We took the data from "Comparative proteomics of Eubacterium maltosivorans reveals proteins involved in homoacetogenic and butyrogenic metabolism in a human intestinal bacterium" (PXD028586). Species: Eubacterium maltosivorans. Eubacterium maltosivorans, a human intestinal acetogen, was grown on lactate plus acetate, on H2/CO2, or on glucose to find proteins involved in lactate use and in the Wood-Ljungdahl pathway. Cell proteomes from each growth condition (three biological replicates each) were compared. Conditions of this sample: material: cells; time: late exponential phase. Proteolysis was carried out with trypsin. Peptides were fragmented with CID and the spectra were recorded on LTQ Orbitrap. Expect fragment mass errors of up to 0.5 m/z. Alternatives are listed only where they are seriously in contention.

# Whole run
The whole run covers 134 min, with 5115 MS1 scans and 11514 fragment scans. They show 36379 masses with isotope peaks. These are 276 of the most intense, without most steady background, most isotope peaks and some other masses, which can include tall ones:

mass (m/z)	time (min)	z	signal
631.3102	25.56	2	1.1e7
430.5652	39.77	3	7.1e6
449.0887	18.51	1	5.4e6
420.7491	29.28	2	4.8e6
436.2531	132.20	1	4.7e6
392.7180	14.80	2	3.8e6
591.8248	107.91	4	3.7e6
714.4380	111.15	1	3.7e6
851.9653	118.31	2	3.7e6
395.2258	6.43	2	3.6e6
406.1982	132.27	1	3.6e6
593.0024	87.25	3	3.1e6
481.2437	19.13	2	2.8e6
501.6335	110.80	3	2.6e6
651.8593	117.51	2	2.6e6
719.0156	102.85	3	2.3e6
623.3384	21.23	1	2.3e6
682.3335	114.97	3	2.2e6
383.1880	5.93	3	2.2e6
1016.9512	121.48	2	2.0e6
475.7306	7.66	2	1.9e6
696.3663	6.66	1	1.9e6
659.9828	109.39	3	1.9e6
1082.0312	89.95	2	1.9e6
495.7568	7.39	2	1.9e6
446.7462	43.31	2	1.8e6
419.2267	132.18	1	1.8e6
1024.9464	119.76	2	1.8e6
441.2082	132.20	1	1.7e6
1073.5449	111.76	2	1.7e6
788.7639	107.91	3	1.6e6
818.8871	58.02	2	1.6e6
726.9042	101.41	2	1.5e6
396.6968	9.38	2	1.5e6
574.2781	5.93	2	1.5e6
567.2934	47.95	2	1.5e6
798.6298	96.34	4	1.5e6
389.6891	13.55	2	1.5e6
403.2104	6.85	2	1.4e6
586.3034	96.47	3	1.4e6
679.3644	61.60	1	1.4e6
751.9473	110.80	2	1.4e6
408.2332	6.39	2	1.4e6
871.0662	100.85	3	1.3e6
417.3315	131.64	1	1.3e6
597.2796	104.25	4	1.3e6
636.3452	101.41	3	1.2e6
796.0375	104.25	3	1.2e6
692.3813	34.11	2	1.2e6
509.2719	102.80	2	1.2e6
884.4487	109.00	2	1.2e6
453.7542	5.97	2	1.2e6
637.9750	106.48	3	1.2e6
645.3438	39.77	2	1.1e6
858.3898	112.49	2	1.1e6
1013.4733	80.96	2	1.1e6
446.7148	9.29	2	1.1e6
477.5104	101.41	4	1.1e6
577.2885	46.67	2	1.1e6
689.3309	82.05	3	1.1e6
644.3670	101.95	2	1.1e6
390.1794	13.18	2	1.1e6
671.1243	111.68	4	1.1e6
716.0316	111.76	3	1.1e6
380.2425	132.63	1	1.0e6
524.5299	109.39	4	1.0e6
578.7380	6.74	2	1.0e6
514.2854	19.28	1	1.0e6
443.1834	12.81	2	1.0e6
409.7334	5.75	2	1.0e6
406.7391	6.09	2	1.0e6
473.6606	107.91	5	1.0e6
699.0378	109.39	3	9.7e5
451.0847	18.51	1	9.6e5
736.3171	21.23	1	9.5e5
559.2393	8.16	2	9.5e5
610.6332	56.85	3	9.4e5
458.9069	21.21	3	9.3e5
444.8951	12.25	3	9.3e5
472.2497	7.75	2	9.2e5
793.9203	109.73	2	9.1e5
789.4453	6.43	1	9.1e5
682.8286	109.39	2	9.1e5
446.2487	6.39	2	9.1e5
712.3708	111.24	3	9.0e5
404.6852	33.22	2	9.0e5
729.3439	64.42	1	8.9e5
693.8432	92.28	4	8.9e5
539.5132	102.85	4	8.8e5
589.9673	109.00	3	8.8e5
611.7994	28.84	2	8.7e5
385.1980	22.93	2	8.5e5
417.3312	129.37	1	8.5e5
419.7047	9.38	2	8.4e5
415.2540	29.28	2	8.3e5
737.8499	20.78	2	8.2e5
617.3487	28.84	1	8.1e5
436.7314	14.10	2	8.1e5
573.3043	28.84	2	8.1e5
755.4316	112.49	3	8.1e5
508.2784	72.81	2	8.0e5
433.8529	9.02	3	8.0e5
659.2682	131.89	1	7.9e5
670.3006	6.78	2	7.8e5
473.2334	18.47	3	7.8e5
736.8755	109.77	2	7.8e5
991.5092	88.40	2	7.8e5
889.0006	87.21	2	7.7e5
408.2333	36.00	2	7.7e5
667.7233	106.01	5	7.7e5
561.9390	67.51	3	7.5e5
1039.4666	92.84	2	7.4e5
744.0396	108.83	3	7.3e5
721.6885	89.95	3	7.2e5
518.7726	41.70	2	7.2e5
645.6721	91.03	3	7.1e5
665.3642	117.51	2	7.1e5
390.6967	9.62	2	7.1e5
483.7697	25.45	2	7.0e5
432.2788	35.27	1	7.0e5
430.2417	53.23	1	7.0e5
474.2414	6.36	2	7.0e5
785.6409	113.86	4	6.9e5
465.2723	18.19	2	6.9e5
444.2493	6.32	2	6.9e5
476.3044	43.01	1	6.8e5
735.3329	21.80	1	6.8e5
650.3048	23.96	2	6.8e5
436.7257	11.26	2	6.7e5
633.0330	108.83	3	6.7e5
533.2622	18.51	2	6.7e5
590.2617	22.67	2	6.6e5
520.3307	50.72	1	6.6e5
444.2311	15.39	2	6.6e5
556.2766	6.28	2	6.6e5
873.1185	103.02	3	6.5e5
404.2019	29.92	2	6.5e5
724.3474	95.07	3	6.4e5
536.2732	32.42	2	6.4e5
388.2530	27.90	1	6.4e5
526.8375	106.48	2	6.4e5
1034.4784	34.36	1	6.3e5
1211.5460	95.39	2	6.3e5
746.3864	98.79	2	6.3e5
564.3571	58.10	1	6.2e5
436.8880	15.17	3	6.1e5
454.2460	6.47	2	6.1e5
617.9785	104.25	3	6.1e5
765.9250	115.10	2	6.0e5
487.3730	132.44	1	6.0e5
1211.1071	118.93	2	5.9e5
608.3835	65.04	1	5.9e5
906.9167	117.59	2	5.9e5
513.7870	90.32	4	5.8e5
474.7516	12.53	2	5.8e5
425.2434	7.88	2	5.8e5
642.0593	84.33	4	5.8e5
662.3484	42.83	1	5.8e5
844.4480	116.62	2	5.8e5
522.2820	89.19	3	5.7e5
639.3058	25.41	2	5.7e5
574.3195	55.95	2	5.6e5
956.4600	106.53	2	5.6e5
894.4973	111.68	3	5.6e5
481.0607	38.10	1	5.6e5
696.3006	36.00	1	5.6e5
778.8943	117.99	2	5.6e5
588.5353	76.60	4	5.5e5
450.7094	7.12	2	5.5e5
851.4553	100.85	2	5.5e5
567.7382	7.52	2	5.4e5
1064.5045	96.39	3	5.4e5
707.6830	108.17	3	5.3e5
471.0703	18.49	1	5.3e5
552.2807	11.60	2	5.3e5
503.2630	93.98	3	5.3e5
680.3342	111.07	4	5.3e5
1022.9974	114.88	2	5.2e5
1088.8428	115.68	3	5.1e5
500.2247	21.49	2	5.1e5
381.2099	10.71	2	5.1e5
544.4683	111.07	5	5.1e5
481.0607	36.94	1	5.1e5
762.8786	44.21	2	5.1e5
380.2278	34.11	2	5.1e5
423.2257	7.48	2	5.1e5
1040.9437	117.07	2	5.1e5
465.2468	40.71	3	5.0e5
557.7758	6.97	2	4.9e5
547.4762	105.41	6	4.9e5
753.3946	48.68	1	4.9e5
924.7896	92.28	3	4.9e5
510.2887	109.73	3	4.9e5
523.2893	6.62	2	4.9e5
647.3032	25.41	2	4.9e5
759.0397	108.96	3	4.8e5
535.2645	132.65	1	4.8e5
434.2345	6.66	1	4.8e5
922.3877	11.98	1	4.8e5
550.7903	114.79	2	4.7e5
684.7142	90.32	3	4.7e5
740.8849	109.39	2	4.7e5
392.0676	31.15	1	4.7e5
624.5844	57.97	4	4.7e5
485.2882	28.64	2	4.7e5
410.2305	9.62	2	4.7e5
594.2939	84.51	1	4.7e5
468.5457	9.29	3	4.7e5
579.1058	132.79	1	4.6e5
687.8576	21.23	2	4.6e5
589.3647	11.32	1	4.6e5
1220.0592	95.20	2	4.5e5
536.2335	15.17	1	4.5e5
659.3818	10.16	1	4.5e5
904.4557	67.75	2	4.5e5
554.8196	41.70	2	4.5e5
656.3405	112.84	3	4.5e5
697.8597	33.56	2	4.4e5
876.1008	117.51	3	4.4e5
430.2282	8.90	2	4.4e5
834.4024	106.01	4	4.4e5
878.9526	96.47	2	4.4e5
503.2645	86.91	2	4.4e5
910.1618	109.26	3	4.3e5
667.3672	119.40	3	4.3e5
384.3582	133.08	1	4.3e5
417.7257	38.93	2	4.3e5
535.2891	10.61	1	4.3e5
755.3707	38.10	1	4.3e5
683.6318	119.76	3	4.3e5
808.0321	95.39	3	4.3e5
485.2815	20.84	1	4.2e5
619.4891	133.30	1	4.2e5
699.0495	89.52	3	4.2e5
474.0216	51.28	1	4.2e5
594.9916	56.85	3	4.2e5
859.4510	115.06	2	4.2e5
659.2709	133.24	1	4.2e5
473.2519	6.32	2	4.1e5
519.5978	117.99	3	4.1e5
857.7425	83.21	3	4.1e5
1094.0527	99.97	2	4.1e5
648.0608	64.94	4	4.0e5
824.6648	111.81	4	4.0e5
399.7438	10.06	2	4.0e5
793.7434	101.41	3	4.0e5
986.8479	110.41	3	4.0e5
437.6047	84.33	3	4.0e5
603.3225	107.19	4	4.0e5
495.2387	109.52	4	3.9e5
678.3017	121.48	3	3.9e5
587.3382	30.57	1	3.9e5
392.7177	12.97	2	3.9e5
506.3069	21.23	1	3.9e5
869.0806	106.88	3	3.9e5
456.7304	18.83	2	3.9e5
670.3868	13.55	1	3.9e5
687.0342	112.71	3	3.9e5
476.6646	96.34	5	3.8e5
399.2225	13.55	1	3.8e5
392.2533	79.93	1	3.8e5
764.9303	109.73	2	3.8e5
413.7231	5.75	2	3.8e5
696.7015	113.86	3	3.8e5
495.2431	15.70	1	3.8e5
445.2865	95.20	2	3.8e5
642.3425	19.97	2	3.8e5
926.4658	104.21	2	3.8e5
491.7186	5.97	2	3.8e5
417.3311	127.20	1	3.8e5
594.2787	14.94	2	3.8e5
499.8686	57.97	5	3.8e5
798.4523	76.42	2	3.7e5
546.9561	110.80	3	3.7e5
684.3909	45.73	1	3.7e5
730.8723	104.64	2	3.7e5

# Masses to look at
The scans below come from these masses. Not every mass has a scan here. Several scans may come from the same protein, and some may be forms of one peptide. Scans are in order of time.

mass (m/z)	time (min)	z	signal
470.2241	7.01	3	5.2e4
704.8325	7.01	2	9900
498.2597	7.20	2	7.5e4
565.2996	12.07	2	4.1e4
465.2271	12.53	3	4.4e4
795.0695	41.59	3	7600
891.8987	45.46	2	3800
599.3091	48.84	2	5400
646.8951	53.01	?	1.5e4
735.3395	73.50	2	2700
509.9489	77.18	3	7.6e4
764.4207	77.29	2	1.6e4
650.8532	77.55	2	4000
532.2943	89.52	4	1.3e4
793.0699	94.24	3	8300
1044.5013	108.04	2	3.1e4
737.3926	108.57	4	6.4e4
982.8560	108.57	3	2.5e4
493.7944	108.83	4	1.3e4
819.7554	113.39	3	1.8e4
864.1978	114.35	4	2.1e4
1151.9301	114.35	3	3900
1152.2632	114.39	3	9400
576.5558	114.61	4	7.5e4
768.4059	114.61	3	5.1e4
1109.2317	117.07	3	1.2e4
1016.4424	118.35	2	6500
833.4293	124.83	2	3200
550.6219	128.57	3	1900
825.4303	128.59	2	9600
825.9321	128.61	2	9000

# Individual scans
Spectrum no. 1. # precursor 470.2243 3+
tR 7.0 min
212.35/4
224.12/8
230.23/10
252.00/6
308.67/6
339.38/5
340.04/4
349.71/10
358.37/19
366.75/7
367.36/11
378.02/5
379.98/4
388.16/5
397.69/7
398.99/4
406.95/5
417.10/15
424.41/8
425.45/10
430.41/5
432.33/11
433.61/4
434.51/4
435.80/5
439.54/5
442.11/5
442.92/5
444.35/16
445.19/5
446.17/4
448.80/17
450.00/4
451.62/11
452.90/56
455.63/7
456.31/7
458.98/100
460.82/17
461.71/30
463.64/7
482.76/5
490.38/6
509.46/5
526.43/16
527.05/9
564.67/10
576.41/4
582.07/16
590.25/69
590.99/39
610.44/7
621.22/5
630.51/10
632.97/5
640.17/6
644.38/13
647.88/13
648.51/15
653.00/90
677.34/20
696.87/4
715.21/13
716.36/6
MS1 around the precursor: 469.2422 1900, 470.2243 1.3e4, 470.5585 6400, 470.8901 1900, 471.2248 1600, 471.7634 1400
Fragment matches: 509.46 -> y4; 677.34 -> y6 +PA; 452.90 -> y8^2 +AR; 526.43 -> y9^2 +M(ox); 590.25 -> y10^2 +Q; 647.88 -> y11^2 +D; 230.23 -> b2 +ND; 576.41 -> b5 +QM(ox)A
Candidate sequences:
  NDQM(ox)ARPAYQAK | 99%
Source protein: Propanediol dehydratase medium subunit PduD (pduD, A0A4P9C8G2)

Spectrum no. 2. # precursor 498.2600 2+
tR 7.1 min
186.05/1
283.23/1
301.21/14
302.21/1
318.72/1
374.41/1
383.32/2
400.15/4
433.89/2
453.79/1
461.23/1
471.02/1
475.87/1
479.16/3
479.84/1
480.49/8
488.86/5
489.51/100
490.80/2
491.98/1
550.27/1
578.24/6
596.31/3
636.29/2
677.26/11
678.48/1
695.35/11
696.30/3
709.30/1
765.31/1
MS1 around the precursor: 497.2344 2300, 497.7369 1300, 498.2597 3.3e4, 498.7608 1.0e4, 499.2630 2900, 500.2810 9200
Fragment matches: 301.21 -> y3 +PGK; 400.15 -> y4 +V; 636.29 -> y6 +HV; 596.31 -> b5; 695.35 -> b6 +V; 479.16 -> b4-H2O; 578.24 -> b5-H2O; 677.26 -> b6-H2O; 489.51 -> p-H2O^2; 696.30 -> b6 iso1
Candidate sequences:
  ETEHVVPGK | 99%
Source protein: Propanediol dehydratase medium subunit PduD (pduD, A0A4P9C8G2)

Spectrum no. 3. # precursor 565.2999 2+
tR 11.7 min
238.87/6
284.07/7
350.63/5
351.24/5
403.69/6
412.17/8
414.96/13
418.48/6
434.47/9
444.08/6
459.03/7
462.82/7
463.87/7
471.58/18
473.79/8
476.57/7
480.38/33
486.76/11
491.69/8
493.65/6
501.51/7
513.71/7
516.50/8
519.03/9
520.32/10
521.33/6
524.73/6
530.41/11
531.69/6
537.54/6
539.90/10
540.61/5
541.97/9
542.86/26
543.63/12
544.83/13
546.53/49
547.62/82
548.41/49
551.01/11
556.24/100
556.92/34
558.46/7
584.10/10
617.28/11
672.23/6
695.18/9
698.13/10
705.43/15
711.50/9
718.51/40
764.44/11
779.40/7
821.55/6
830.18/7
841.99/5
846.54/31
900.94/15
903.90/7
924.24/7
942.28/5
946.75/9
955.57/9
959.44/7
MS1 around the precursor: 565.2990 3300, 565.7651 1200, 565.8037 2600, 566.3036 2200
Fragment matches: 546.53 -> y4; 617.28 -> y5 +A; 718.51 -> y6 +T; 846.54 -> y7 +Q; 959.44 -> y8 +L; 480.38 -> y8^2; 412.17 -> b4; 955.57 -> b9; 556.24 -> p-H2O^2
Candidate sequences:
  AVLQTANEQR | 99%
Source protein: Fructose-1,6-bisphosphate aldolase, class II (fba, A0A4P9CD99)

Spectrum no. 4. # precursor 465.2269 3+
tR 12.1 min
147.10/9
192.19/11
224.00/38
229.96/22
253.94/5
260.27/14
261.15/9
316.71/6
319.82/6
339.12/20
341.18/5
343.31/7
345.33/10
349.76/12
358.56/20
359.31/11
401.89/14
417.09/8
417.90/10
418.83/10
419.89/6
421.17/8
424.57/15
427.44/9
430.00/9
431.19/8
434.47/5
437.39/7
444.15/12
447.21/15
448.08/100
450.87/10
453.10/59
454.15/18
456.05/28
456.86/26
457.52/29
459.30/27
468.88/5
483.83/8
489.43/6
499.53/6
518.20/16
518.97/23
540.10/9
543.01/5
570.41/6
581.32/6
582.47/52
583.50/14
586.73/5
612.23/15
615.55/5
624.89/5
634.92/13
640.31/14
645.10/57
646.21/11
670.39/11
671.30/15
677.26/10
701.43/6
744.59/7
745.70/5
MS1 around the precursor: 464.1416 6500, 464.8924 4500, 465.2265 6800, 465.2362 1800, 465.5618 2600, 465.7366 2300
Fragment matches: 147.10 -> y1 +K; 677.26 -> y6; 339.12 -> y6^2; 417.09 -> y7^2 +R; 453.10 -> y8^2 +A; 518.20 -> y9^2 +M; 582.47 -> y10^2 +Q; 229.96 -> b2 +ND; 341.18 -> b3-NH3
Candidate sequences:
  NDQMARPAYQAK via the M+1 peak | 95%
Source protein: Propanediol dehydratase medium subunit PduD (pduD, A0A4P9C8G2)

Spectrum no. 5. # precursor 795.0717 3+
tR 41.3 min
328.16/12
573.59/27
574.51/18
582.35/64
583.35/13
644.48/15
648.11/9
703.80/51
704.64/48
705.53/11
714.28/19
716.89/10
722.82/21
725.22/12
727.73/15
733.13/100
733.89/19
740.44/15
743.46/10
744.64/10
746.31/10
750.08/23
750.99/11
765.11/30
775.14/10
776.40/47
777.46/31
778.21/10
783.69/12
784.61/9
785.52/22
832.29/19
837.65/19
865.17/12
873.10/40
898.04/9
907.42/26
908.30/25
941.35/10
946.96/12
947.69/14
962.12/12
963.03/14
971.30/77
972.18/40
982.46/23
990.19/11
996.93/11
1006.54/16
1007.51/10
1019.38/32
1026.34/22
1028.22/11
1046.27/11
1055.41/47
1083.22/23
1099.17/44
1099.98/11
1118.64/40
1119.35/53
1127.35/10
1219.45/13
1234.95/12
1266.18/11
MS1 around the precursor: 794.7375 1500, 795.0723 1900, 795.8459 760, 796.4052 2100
Fragment matches: 873.10 -> y15^2; 971.30 -> y17^2 +PV; 1006.54 -> y18^2 +A; 1055.41 -> y19^2 +P; 703.80 -> y19^3; 733.13 -> y20^3 +S; 1219.45 -> b12; 1019.38 -> b19^2; 1083.22 -> b20^2 +Q; 1118.64 -> b21^2 +A; 746.31 -> b21^3; 328.16 -> y3-H2O; 582.35 -> y15^3 or y10^2
Candidate sequences:
  GESPAPVPVRNDQMARPAYQAK via the M+1 peak | 60%
  GESPAPVPVRN(deam)DQMARPAYQAK | 25%
  another sequence or form | 15%
Source protein: Propanediol dehydratase medium subunit PduD (pduD, A0A4P9C8G2)

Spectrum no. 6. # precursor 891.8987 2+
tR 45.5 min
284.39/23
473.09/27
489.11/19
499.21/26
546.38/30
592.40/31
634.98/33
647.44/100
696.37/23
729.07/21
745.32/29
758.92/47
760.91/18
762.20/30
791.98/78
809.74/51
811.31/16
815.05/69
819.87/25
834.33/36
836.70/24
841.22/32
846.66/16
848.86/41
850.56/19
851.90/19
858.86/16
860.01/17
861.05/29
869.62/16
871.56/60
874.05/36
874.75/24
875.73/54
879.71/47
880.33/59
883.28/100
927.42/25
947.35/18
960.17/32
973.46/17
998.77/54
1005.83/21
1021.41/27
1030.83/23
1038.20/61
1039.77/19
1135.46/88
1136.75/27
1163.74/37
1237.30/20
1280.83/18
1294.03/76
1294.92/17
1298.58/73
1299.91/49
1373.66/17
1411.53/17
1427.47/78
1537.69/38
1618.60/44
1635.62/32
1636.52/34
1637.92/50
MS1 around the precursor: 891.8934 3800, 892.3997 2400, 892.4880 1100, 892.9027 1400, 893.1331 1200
Fragment matches: 489.11 -> y4; 546.38 -> y5 +G; 647.44 -> y6 +T; 762.20 -> y7 +D; 1135.46 -> y10 +DEE; 1298.58 -> y11 +Y; 1427.47 -> y12 +E; 1021.41 -> b8; 1237.30 -> b10 +DT; 1537.69 -> b13 +GNE; 1618.60 -> b14-H2O; 745.32 -> b6-H2O or y7-NH3; 883.28 -> p-H2O^2
Candidate sequences:
  ILEEYDEEDTGNEVK | 99%
Source protein: Translation initiation factor IF-2 (infB, A0A2A5TGH2)

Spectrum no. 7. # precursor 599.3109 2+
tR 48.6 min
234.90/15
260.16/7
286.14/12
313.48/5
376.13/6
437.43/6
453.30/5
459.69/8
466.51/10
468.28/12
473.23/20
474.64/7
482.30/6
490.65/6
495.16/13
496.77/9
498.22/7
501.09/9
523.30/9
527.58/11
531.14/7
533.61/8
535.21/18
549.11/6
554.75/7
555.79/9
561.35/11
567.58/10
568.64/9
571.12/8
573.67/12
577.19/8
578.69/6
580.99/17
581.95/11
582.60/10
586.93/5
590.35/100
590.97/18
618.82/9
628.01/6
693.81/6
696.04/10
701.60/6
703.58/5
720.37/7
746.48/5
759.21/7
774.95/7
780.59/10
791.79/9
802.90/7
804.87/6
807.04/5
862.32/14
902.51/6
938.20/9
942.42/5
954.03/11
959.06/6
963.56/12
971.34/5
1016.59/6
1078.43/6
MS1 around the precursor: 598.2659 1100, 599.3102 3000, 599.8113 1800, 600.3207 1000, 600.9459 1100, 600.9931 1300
Fragment matches: 862.32 -> y8; 963.56 -> y9 +T; 482.30 -> y9^2; 234.90 -> b2 +YA; 720.37 -> b7; 590.35 -> p-H2O^2
Candidate sequences:
  YATGDVIYAPK | 98%
Source protein: Uncharacterized protein (CPZ25_017540, A0A4P9CDN0)

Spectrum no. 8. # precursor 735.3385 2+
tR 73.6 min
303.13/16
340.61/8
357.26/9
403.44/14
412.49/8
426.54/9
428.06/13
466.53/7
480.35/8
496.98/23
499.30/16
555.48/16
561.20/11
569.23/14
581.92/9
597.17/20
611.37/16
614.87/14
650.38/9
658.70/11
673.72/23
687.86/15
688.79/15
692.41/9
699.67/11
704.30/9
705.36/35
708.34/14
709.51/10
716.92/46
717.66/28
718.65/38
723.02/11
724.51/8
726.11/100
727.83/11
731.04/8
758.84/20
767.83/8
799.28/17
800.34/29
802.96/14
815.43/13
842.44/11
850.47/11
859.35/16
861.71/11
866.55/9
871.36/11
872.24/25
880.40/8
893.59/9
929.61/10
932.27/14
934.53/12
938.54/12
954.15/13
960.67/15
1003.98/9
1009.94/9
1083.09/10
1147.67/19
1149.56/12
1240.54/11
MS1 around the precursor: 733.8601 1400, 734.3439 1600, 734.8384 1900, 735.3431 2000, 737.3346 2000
Fragment matches: 303.13 -> y2 +QR; 597.17 -> y4 +MY; 954.15 -> y7 +IDE; 872.24 -> b8; 496.98 -> b5-H2O
Candidate sequences:
  EGISQIDEMYQR via the M+1 peak | 60%
  EGISQ(deam)IDEMYQR | 5%
  another sequence or form | 35%
Source protein: Uncharacterized protein (CPZ25_017540, A0A4P9CDN0), if the peptide is right

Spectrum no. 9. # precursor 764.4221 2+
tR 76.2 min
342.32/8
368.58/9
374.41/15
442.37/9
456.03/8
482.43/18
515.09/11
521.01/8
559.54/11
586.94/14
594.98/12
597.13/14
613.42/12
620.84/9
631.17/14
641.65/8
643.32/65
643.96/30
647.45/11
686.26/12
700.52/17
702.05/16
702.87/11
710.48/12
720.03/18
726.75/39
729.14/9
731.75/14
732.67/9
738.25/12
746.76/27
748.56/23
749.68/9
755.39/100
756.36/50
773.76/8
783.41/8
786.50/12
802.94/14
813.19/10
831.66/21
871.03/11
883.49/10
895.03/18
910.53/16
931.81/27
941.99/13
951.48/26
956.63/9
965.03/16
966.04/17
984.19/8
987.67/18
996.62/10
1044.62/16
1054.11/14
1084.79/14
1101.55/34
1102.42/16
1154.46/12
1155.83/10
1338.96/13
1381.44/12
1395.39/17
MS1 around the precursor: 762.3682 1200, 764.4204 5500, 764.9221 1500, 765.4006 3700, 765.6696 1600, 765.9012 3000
Fragment matches: 374.41 -> y3 +KAR; 931.81 -> y8; 1044.62 -> y9 +I; 1101.55 -> y10 +G; 586.94 -> y11^2 +A; 643.32 -> y12^2 +I; 726.75 -> b7; 755.39 -> p-H2O^2; 1102.42 -> y10 iso1
Candidate sequences:
  EIIAGIEEEGLKAR | 99%
Source protein: Propanediol dehydratase medium subunit PduD (pduD, A0A4P9C8G2)

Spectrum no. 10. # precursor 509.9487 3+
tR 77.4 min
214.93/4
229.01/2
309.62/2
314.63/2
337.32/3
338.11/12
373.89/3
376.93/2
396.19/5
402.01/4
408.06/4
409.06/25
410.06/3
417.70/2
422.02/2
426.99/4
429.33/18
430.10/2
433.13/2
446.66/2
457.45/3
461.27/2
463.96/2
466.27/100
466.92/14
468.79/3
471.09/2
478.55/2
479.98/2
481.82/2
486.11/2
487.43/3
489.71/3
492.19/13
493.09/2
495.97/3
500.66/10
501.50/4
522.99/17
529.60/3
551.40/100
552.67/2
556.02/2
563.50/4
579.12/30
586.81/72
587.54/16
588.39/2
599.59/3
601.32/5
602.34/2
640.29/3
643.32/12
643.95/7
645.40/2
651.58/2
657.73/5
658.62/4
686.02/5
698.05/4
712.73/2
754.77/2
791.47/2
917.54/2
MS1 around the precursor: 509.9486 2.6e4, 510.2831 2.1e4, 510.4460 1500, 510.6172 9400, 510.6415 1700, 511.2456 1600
Fragment matches: 487.43 -> y4; 466.27 -> y8^2; 522.99 -> y9^2 +I; 551.40 -> y10^2 +G; 586.81 -> y11^2 +A; 643.32 -> y12^2 +I; 429.33 -> y12^3; 338.11 -> b3-H2O; 409.06 -> b4-H2O; 410.06 -> b4-H2O iso1
Candidate sequences:
  EIIAGIEEEGLKAR | 99%
Source protein: Propanediol dehydratase medium subunit PduD (pduD, A0A4P9C8G2)

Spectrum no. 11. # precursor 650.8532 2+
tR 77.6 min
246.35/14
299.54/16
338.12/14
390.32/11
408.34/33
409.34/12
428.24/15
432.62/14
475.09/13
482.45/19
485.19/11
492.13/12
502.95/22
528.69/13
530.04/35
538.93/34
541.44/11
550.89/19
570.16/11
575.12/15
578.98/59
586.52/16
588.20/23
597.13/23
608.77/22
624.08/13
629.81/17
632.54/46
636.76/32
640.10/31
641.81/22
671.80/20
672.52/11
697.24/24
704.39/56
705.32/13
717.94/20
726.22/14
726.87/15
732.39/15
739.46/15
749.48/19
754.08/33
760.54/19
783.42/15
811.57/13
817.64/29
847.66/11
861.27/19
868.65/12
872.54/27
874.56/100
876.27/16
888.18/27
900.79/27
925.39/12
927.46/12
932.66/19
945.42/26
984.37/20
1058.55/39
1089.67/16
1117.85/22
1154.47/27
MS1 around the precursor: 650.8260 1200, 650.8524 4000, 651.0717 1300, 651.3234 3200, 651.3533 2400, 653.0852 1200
Relative to scan 9, this peptide measures about 227.14 Da lighter. Moved by the same mass, divided by the ion's charge: scan 9's y8 to 704.39 (y6 here), y10 to 874.56 (y8 here), y12^2 to 530.04 (y10^2 here).
Fragment matches: 575.12 -> y5; 704.39 -> y6 +E; 874.56 -> y8 +GI; 945.42 -> y9 +A; 1058.55 -> y10 +I; 530.04 -> y10^2; 586.52 -> y11^2 +I; 726.22 -> b7; 984.37 -> b9 +EE; 1154.47 -> b11 +GL; 428.24 -> y4-H2O; 927.46 -> y9-H2O; 338.12 -> b3-H2O; 641.81 -> p-H2O^2; 705.32 -> y6 iso1
Candidate sequences:
  EIIAGIEEEGLK | 99%
Source protein: Propanediol dehydratase medium subunit PduD (pduD, A0A4P9C8G2)

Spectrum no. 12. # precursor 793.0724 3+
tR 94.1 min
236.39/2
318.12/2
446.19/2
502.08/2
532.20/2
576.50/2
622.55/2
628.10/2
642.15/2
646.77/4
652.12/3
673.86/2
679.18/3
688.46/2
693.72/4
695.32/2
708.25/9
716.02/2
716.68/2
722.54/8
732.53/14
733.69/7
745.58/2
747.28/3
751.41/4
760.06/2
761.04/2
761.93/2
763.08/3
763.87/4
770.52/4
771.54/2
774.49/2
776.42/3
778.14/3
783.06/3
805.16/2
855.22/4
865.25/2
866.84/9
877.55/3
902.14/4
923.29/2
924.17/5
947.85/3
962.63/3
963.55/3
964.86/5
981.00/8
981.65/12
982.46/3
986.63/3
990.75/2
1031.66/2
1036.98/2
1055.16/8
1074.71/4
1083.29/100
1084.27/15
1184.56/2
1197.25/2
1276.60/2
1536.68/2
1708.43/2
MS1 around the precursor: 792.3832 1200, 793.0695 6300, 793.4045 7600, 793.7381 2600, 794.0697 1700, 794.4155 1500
Fragment matches: 688.46 -> y6; 866.84 -> y17^2; 981.00 -> y19^2 +DN; 1083.29 -> y21^2 +GF; 722.54 -> y21^3; 532.20 -> b5; 902.14 -> b18^2; 1184.56 -> b12-NH3
Candidate sequences:
  VIGFDNPANSSVSKGESIADTIR | 90%
Source protein: Aspartate carbamoyltransferase (pyrB, A0A4P9C8L9)

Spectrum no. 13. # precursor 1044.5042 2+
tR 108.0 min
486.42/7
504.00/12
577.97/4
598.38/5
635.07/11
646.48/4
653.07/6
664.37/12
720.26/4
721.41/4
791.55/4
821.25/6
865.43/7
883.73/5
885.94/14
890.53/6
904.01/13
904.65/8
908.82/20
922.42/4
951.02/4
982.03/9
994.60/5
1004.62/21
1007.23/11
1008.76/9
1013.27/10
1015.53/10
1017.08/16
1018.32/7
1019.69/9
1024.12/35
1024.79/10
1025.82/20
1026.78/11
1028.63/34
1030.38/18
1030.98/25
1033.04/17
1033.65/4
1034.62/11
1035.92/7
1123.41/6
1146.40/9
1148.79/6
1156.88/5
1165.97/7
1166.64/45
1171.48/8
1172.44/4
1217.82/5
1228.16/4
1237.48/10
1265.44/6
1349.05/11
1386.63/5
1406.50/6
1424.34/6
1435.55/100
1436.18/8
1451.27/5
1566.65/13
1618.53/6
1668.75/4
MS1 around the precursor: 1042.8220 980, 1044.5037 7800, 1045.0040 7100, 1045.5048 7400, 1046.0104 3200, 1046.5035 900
Fragment matches: 664.37 -> y6; 1166.64 -> y10; 1237.48 -> y11 +A; 1435.55 -> y13 +PT; 1566.65 -> y14 +M; 865.43 -> y15^2 +Y; 908.82 -> y16^2 +S; 653.07 -> b6; 922.42 -> b9 +PTA; 504.00 -> b5-H2O; 635.07 -> b6-H2O; 1406.50 -> b13-H2O
Candidate sequences:
  SAISYMPTAPYELPYEGAK | 90%
Source protein: Competence protein TfoX (CPZ25_019740, A0A4P9CEV3)

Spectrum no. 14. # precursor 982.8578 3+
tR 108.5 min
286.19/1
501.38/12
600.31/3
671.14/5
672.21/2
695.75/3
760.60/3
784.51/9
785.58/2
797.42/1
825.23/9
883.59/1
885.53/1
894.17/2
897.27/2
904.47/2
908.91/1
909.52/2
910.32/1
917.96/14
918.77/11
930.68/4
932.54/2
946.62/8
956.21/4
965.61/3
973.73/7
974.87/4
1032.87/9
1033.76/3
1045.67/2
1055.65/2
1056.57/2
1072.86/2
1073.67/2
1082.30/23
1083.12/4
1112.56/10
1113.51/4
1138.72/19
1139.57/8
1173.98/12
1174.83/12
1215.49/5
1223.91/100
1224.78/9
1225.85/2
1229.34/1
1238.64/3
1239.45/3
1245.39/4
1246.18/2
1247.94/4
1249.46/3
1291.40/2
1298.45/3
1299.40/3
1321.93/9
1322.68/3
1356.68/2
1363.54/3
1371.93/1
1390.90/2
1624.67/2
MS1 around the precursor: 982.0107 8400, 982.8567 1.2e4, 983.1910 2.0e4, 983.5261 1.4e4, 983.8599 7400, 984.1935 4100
Fragment matches: 501.38 -> y5; 600.31 -> y6 +V; 784.51 -> y8 +IA; 1055.65 -> y11 +GDV; 1112.56 -> y12 +G; 965.61 -> b8; 1390.90 -> b12; 760.60 -> b13^2 +E; 825.23 -> b14^2 +E; 917.96 -> b15^2 +W; 946.62 -> b16^2 +G; 1032.87 -> b18^2 +GD; 1082.30 -> b19^2 +V; 1138.72 -> b20^2 +I; 1173.98 -> b21^2 +A; 1223.91 -> b22^2 +V; 1321.93 -> b24^2 +PV; 785.58 -> y8 iso1; 1113.51 -> y12 iso1
Candidate sequences:
  VKQELTEHNLVVEEWGGDVIAVPVSAK | 99%
Source protein: Translation initiation factor IF-2 (infB, A0A2A5TGH2)

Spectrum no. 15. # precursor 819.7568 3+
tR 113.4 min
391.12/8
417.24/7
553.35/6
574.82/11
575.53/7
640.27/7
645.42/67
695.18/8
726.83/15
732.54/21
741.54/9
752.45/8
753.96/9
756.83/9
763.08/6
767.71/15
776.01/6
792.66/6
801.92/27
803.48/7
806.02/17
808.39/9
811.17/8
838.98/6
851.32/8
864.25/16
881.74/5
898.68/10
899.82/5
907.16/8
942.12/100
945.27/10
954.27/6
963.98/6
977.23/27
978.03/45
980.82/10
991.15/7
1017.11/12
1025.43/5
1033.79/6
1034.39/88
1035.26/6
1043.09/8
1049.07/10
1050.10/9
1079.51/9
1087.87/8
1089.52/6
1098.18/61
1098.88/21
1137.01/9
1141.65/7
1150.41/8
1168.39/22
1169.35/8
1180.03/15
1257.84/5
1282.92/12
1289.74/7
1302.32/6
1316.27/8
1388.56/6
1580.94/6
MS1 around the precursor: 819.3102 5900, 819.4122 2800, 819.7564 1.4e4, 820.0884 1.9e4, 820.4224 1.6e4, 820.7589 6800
Fragment matches: 553.35 -> y9^2; 645.42 -> y11^2 +PS; 1388.56 -> y12 +V; 695.18 -> y12^2; 752.45 -> y13^2 +D; 898.68 -> y15^2 +EY; 942.12 -> y16^2 +S; 1034.39 -> y18^2 +LA; 1098.18 -> y19^2 +Q; 1180.03 -> y20^2 +Y; 391.12 -> b3 +VYQ; 954.27 -> b8; 1168.39 -> b10 +DV; 1098.88 -> b19^2; 1150.41 -> b10-H2O; 977.23 -> y8 or y17^2; 1169.35 -> b10 iso1
Candidate sequences:
  VYQLASEYDVPSKEFVDILNK | 99%
Source protein: Translation initiation factor IF-2 (infB, A0A2A5TGH2)

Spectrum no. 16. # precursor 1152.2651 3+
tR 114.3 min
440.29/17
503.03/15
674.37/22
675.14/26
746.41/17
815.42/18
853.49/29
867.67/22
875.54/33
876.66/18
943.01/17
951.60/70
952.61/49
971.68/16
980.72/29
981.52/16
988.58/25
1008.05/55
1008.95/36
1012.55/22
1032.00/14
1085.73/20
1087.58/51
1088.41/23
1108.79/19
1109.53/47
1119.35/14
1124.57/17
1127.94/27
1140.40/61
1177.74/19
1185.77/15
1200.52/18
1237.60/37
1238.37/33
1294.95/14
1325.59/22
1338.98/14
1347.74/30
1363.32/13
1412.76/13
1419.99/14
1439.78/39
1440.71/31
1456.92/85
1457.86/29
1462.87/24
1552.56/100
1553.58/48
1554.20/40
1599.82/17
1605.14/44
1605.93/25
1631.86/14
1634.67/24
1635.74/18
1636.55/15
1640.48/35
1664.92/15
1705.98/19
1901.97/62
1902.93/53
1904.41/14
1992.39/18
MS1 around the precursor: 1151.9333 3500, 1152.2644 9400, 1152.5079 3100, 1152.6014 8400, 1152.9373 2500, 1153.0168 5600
Fragment matches: 746.41 -> y6; 875.54 -> y7 +E; 988.58 -> y8 +L; 1087.58 -> y9 +V; 1200.52 -> y10 +I; 1347.74 -> y11 +F; 674.37 -> y11^2; 1462.87 -> y12 +D; 1634.67 -> y14 +GD; 1705.98 -> y15 +A; 853.49 -> y15^2; 1901.97 -> y17 +PV; 951.60 -> y17^2; 1008.05 -> y18^2 +I; 1456.92 -> y27^2; 1085.73 -> y31^3; 867.67 -> b9; 980.72 -> b10 +I; 1124.57 -> b12 +SG; 1439.78 -> b15 +LSD; 1127.94 -> b23^2; 1605.14 -> b31^2; 1640.48 -> b32^2 +A; 971.68 -> y27^3 or y8-NH3; 1109.53 -> y20^2 or y32^3; 1237.60 -> b13 or y23^2; 876.66 -> y7 iso1; 1088.41 -> y9 iso1; 1440.71 -> b15 iso1; 1635.74 -> y14 iso1; 1902.93 -> y17 iso1
Candidate sequences:
  KAGPSTPVEISGLSDIPVAGDDFIVLENEKEAR via the M+1 peak | 99%
Source protein: Translation initiation factor IF-2 (infB, A0A2A5TGH2)

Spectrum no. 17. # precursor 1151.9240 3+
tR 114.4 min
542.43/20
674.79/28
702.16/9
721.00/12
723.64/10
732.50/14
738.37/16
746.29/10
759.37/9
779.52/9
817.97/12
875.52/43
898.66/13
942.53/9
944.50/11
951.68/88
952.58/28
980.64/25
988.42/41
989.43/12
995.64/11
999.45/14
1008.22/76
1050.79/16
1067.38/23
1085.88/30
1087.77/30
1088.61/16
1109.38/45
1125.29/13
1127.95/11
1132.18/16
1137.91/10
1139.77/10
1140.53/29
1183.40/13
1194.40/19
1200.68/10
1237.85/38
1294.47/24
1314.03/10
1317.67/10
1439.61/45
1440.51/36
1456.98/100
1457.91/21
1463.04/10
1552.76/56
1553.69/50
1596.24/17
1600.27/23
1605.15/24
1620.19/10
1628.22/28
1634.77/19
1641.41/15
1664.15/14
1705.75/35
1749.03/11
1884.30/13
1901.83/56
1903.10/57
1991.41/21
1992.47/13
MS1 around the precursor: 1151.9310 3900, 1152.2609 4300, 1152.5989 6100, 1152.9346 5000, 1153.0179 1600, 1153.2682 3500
Fragment matches: 746.29 -> y6; 988.42 -> y8 +LE; 1200.68 -> y10 +IV; 1634.77 -> y14; 817.97 -> y14^2; 1705.75 -> y15 +A; 1901.83 -> y17 +PV; 951.68 -> y17^2; 1008.22 -> y18^2 +I; 1194.40 -> y22^2; 1237.85 -> y23^2 +S; 1294.47 -> y24^2 +I; 1456.98 -> y27^2 +PVE; 1628.22 -> y31^2; 1085.88 -> y31^3; 738.37 -> b8; 980.64 -> b10 +EI; 1067.38 -> b11 +S; 1439.61 -> b15; 1552.76 -> b16 +I; 1749.03 -> b18 +PV; 1127.95 -> b23^2; 1605.15 -> b31^2; 942.53 -> y17-H2O^2; 1109.38 -> y20^2 or y32^3; 989.43 -> y8 iso1; 1440.51 -> b15 iso1; 1553.69 -> b16 iso1
Candidate sequences:
  KAGPSTPVEISGLSDIPVAGDDFIVLENEKEAR | 99%
Source protein: Translation initiation factor IF-2 (infB, A0A2A5TGH2)

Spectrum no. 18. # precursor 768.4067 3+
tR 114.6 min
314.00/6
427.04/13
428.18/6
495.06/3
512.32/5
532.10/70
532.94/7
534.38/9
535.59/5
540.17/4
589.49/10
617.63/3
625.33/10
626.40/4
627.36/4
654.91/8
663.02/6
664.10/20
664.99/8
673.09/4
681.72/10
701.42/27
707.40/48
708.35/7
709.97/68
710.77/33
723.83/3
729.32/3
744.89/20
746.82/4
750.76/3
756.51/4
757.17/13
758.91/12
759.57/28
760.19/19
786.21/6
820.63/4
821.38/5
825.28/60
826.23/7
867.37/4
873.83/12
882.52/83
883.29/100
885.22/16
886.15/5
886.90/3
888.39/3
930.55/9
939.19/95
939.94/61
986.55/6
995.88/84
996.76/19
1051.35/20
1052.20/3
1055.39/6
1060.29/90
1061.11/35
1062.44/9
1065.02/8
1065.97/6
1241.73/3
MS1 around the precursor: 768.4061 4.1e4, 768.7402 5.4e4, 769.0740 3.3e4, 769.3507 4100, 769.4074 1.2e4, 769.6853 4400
Fragment matches: 534.38 -> y4; 1062.44 -> y8; 532.10 -> y8^2; 589.49 -> y9^2 +D; 681.72 -> y11^2 +LA; 709.97 -> y12^2 +G; 759.57 -> y13^2 +V; 825.28 -> y14^2 +M; 882.52 -> y15^2 +D; 939.19 -> y16^2 +L; 995.88 -> y17^2 +L; 664.10 -> y17^3; 1060.29 -> y18^2 +E; 707.40 -> y18^3; 744.89 -> y19^3 +L; 314.00 -> b3 +ALE; 427.04 -> b4 +L; 540.17 -> b5 +L; 786.21 -> b7 +DM; 1055.39 -> b10 +VGL; 1241.73 -> b12 +AD; 1065.02 -> b19^2; 867.37 -> b8-H2O; 873.83 -> y15-H2O^2 or y15-NH3^2; 885.22 -> b16^2 or b8
Candidate sequences:
  ALELLDMVGLADKRDEYPVR | 99%
Source protein: Amino acid ABC transporter ATP-binding protein (CPZ25_001730, A0A4P9C5Z7)

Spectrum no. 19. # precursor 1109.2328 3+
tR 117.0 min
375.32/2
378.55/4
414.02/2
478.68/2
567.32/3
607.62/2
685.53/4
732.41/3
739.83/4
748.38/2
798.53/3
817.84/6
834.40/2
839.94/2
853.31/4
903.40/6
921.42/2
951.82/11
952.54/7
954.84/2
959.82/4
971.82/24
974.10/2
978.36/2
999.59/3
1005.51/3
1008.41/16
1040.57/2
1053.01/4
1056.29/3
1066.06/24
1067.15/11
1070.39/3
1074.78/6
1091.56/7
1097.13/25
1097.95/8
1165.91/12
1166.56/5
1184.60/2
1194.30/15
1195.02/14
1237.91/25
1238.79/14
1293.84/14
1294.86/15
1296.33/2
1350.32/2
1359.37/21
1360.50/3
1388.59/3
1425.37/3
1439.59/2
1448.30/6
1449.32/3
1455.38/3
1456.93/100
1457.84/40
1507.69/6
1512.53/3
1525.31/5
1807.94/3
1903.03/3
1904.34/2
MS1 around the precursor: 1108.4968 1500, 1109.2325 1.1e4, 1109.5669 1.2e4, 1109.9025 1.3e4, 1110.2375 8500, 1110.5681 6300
Relative to scan 17, this peptide measures about 128.07 Da lighter. Shared peaks include scan 17's y17^2, y18^2, y22^2, y23^2 and y27^2.
Fragment matches: 375.32 -> y3 +EAR; 951.82 -> y17^2; 1008.41 -> y18^2 +I; 739.83 -> y20^3 +SD; 1165.91 -> y21^2 +L; 1194.30 -> y22^2 +G; 1237.91 -> y23^2 +S; 1456.93 -> y27^2; 971.82 -> y27^3; 414.02 -> b5; 834.40 -> b9-H2O; 921.42 -> b10-H2O; 1091.56 -> b12-H2O; 1293.84 -> y24^2 or b14-H2O
Candidate sequences:
  AGPSTPVEISGLSDIPVAGDDFIVLENEKEAR | 90%
Source protein: Translation initiation factor IF-2 (infB, A0A2A5TGH2)

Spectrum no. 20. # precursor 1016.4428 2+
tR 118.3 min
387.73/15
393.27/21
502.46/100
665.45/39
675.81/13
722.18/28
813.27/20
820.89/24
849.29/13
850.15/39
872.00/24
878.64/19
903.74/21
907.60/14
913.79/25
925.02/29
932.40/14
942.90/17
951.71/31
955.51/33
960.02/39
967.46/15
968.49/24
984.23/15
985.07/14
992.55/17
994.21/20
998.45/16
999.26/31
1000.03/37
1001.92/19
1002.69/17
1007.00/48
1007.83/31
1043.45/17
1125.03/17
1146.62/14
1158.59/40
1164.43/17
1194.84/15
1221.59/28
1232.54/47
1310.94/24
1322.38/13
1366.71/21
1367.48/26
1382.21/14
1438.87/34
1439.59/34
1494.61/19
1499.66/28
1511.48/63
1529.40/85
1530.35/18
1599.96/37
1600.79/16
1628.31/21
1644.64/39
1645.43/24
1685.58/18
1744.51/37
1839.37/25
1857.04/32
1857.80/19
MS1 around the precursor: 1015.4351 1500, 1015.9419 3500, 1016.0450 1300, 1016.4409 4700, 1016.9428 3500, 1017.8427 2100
Fragment matches: 1511.48 -> y12; 878.64 -> y14^2 +ED; 1043.45 -> b8; 1744.51 -> b14; 1494.61 -> y12-NH3; 1007.00 -> p-H2O^2
Candidate sequences:
  EFEDDFPYVETEDQLR | 45%
  another sequence or form | 55%
Source protein: Transcription-repair-coupling factor (mfd, A0A4V1GLZ4), if the peptide is right

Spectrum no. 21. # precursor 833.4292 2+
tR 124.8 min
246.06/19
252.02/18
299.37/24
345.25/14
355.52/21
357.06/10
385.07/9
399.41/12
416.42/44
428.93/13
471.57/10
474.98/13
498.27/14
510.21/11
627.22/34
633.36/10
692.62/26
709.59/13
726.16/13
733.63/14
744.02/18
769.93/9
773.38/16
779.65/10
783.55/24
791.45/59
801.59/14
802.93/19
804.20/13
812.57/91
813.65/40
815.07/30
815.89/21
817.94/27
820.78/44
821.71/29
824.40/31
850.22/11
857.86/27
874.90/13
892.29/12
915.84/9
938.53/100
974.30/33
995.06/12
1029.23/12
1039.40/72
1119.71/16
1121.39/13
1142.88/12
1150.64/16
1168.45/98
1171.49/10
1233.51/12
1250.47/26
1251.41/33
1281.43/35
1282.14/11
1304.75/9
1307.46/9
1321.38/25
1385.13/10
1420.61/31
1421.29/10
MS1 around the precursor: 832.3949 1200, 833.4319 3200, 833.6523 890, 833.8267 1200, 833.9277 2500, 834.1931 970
Fragment matches: 246.06 -> y2 +AR; 345.25 -> y3 +V; 416.42 -> y4 +A; 791.45 -> y7 +VM(ox)E; 938.53 -> y8 +F; 1039.40 -> y9 +T; 1168.45 -> y10 +E; 1281.43 -> y11 +I; 385.07 -> b4; 498.27 -> b5 +I; 627.22 -> b6 +E; 974.30 -> b9 +TFV; 1121.39 -> b10 +M(ox); 1250.47 -> b11 +E; 1321.38 -> b12 +A; 1420.61 -> b13 +V; 773.38 -> y7-H2O; 357.06 -> a4; 824.40 -> p-H2O^2
Candidate sequences:
  IGDVIETFVM(ox)EAVAR | 99%
Source protein: Translation initiation factor IF-2 (infB, A0A2A5TGH2)

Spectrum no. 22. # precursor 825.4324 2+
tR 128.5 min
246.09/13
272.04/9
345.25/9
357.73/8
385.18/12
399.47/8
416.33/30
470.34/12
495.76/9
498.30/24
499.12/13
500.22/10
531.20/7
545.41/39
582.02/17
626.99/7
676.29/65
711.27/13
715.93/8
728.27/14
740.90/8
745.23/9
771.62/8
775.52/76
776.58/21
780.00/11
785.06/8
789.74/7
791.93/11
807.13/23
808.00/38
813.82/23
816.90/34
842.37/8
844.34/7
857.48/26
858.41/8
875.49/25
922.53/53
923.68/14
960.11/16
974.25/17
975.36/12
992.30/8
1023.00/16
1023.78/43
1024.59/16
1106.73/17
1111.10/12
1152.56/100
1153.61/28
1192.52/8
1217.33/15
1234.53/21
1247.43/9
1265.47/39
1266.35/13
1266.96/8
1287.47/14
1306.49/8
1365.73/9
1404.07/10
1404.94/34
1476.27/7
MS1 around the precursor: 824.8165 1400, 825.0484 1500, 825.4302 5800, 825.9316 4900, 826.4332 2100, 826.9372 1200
Against scan 21, this peptide measures about 15.99 Da lighter. The peaks in common include that scan's b4, b5, y2, y3 and y4. Shifted by that mass: scan 21's b11 to 1234.53, b13 to 1404.94, y7 to 775.52, y8 to 922.53, y9 to 1023.78.
Fragment matches: 246.09 -> y2 +AR; 345.25 -> y3 +V; 416.33 -> y4 +A; 545.41 -> y5 +E; 676.29 -> y6 +M; 775.52 -> y7 +V; 922.53 -> y8 +F; 1023.78 -> y9 +T; 1152.56 -> y10 +E; 1265.47 -> y11 +I; 385.18 -> b4; 498.30 -> b5 +I; 728.27 -> b7 +ET; 875.49 -> b8 +F; 1234.53 -> b11 +VME; 1404.94 -> b13 +AV; 857.48 -> b8-H2O; 470.34 -> a5; 816.90 -> p-H2O^2; 776.58 -> y7 iso1; 858.41 -> b8-H2O iso1; 923.68 -> y8 iso1; 1024.59 -> y9 iso1; 1153.61 -> y10 iso1; 1266.35 -> y11 iso1
Candidate sequences:
  IGDVIETFVMEAVAR | 99%
Source protein: Translation initiation factor IF-2 (infB, A0A2A5TGH2)

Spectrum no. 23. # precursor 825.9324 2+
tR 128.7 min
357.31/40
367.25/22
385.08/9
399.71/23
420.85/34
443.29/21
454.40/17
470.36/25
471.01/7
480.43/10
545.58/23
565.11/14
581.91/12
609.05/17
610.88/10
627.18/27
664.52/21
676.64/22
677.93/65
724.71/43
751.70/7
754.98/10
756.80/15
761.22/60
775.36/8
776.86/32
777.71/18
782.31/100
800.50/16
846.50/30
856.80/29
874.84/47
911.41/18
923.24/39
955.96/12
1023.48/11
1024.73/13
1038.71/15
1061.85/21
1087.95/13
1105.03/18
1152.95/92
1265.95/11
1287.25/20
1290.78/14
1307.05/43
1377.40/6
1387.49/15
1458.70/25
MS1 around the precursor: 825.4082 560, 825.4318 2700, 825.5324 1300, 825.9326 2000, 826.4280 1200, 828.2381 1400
Fragment matches: 545.58 -> y5; 676.64 -> y6 +M; 1152.95 -> y10; 1265.95 -> y11 +I; 367.25 -> b4-H2O; 480.43 -> b5-H2O
Candidate sequences:
  IGDVIETFVMEAVAR via the M+1 peak | 70%
  another sequence or form | 30%
Source protein: Translation initiation factor IF-2 (infB, A0A2A5TGH2), if the peptide is right

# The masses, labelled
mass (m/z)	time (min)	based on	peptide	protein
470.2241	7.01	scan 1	NDQM(ox)ARPAYQAK	pduD
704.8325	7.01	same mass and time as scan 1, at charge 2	NDQM(ox)ARPAYQAK	pduD
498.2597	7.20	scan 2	ETEHVVPGK	pduD
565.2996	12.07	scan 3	AVLQTANEQR	fba
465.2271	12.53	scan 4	NDQMARPAYQAK via the M+1 peak	pduD
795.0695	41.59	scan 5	GESPAPVPVRNDQMARPAYQAK via the M+1 peak (uncertain)	pduD
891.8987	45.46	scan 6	ILEEYDEEDTGNEVK	infB
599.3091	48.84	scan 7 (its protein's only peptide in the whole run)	YATGDVIYAPK	Uncharacterized protein (A0A4P9CDN0) (rests on one peptide)
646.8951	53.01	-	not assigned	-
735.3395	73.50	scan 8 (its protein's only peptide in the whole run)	EGISQIDEMYQR via the M+1 peak (uncertain)	Uncharacterized protein (A0A4P9CDN0), if the peptide is right (rests on one peptide)
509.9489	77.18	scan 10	EIIAGIEEEGLKAR	pduD
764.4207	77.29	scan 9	EIIAGIEEEGLKAR	pduD
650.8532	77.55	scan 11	EIIAGIEEEGLK	pduD
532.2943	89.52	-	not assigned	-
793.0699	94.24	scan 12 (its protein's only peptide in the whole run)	VIGFDNPANSSVSKGESIADTIR	pyrB (rests on one peptide)
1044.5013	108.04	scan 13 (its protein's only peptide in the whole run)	SAISYMPTAPYELPYEGAK	Competence protein TfoX (A0A4P9CEV3) (rests on one peptide)
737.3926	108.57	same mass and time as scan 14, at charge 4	VKQELTEHNLVVEEWGGDVIAVPVSAK	infB
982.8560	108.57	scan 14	VKQELTEHNLVVEEWGGDVIAVPVSAK	infB
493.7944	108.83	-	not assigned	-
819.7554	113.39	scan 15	VYQLASEYDVPSKEFVDILNK	infB
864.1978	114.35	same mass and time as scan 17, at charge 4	KAGPSTPVEISGLSDIPVAGDDFIVLENEKEAR	infB
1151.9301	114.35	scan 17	KAGPSTPVEISGLSDIPVAGDDFIVLENEKEAR	infB
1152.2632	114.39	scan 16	KAGPSTPVEISGLSDIPVAGDDFIVLENEKEAR via the M+1 peak	infB
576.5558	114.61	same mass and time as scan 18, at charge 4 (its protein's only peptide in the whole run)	ALELLDMVGLADKRDEYPVR	Amino acid ABC transporter ATP-binding protein (A0A4P9C5Z7) (rests on one peptide)
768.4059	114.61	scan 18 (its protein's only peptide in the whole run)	ALELLDMVGLADKRDEYPVR	Amino acid ABC transporter ATP-binding protein (A0A4P9C5Z7) (rests on one peptide)
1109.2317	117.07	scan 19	AGPSTPVEISGLSDIPVAGDDFIVLENEKEAR	infB
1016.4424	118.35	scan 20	EFEDDFPYVETEDQLR (only a guess)	mfd, if the peptide is right
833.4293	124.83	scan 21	IGDVIETFVM(ox)EAVAR	infB
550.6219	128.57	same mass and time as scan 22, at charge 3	IGDVIETFVMEAVAR	infB
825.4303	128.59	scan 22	IGDVIETFVMEAVAR	infB
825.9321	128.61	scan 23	IGDVIETFVMEAVAR via the M+1 peak (uncertain)	infB, if the peptide is right

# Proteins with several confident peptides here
- Scans 1, 2, 4, 5, 9, 10 and 11: 5 peptides of Propanediol dehydratase medium subunit PduD (pduD, A0A4P9C8G2). These scans cover residues 88-101, 176-197 and 205-213 of its 223 residues.
- Scans 6, 14, 15, 16, 17, 19, 21 and 22: 6 peptides of Translation initiation factor IF-2 (infB, A0A2A5TGH2). These scans cover residues 6-26, 293-307, 428-454, 537-569 and 790-804 of its 806 residues. Scan 23 may belong here too.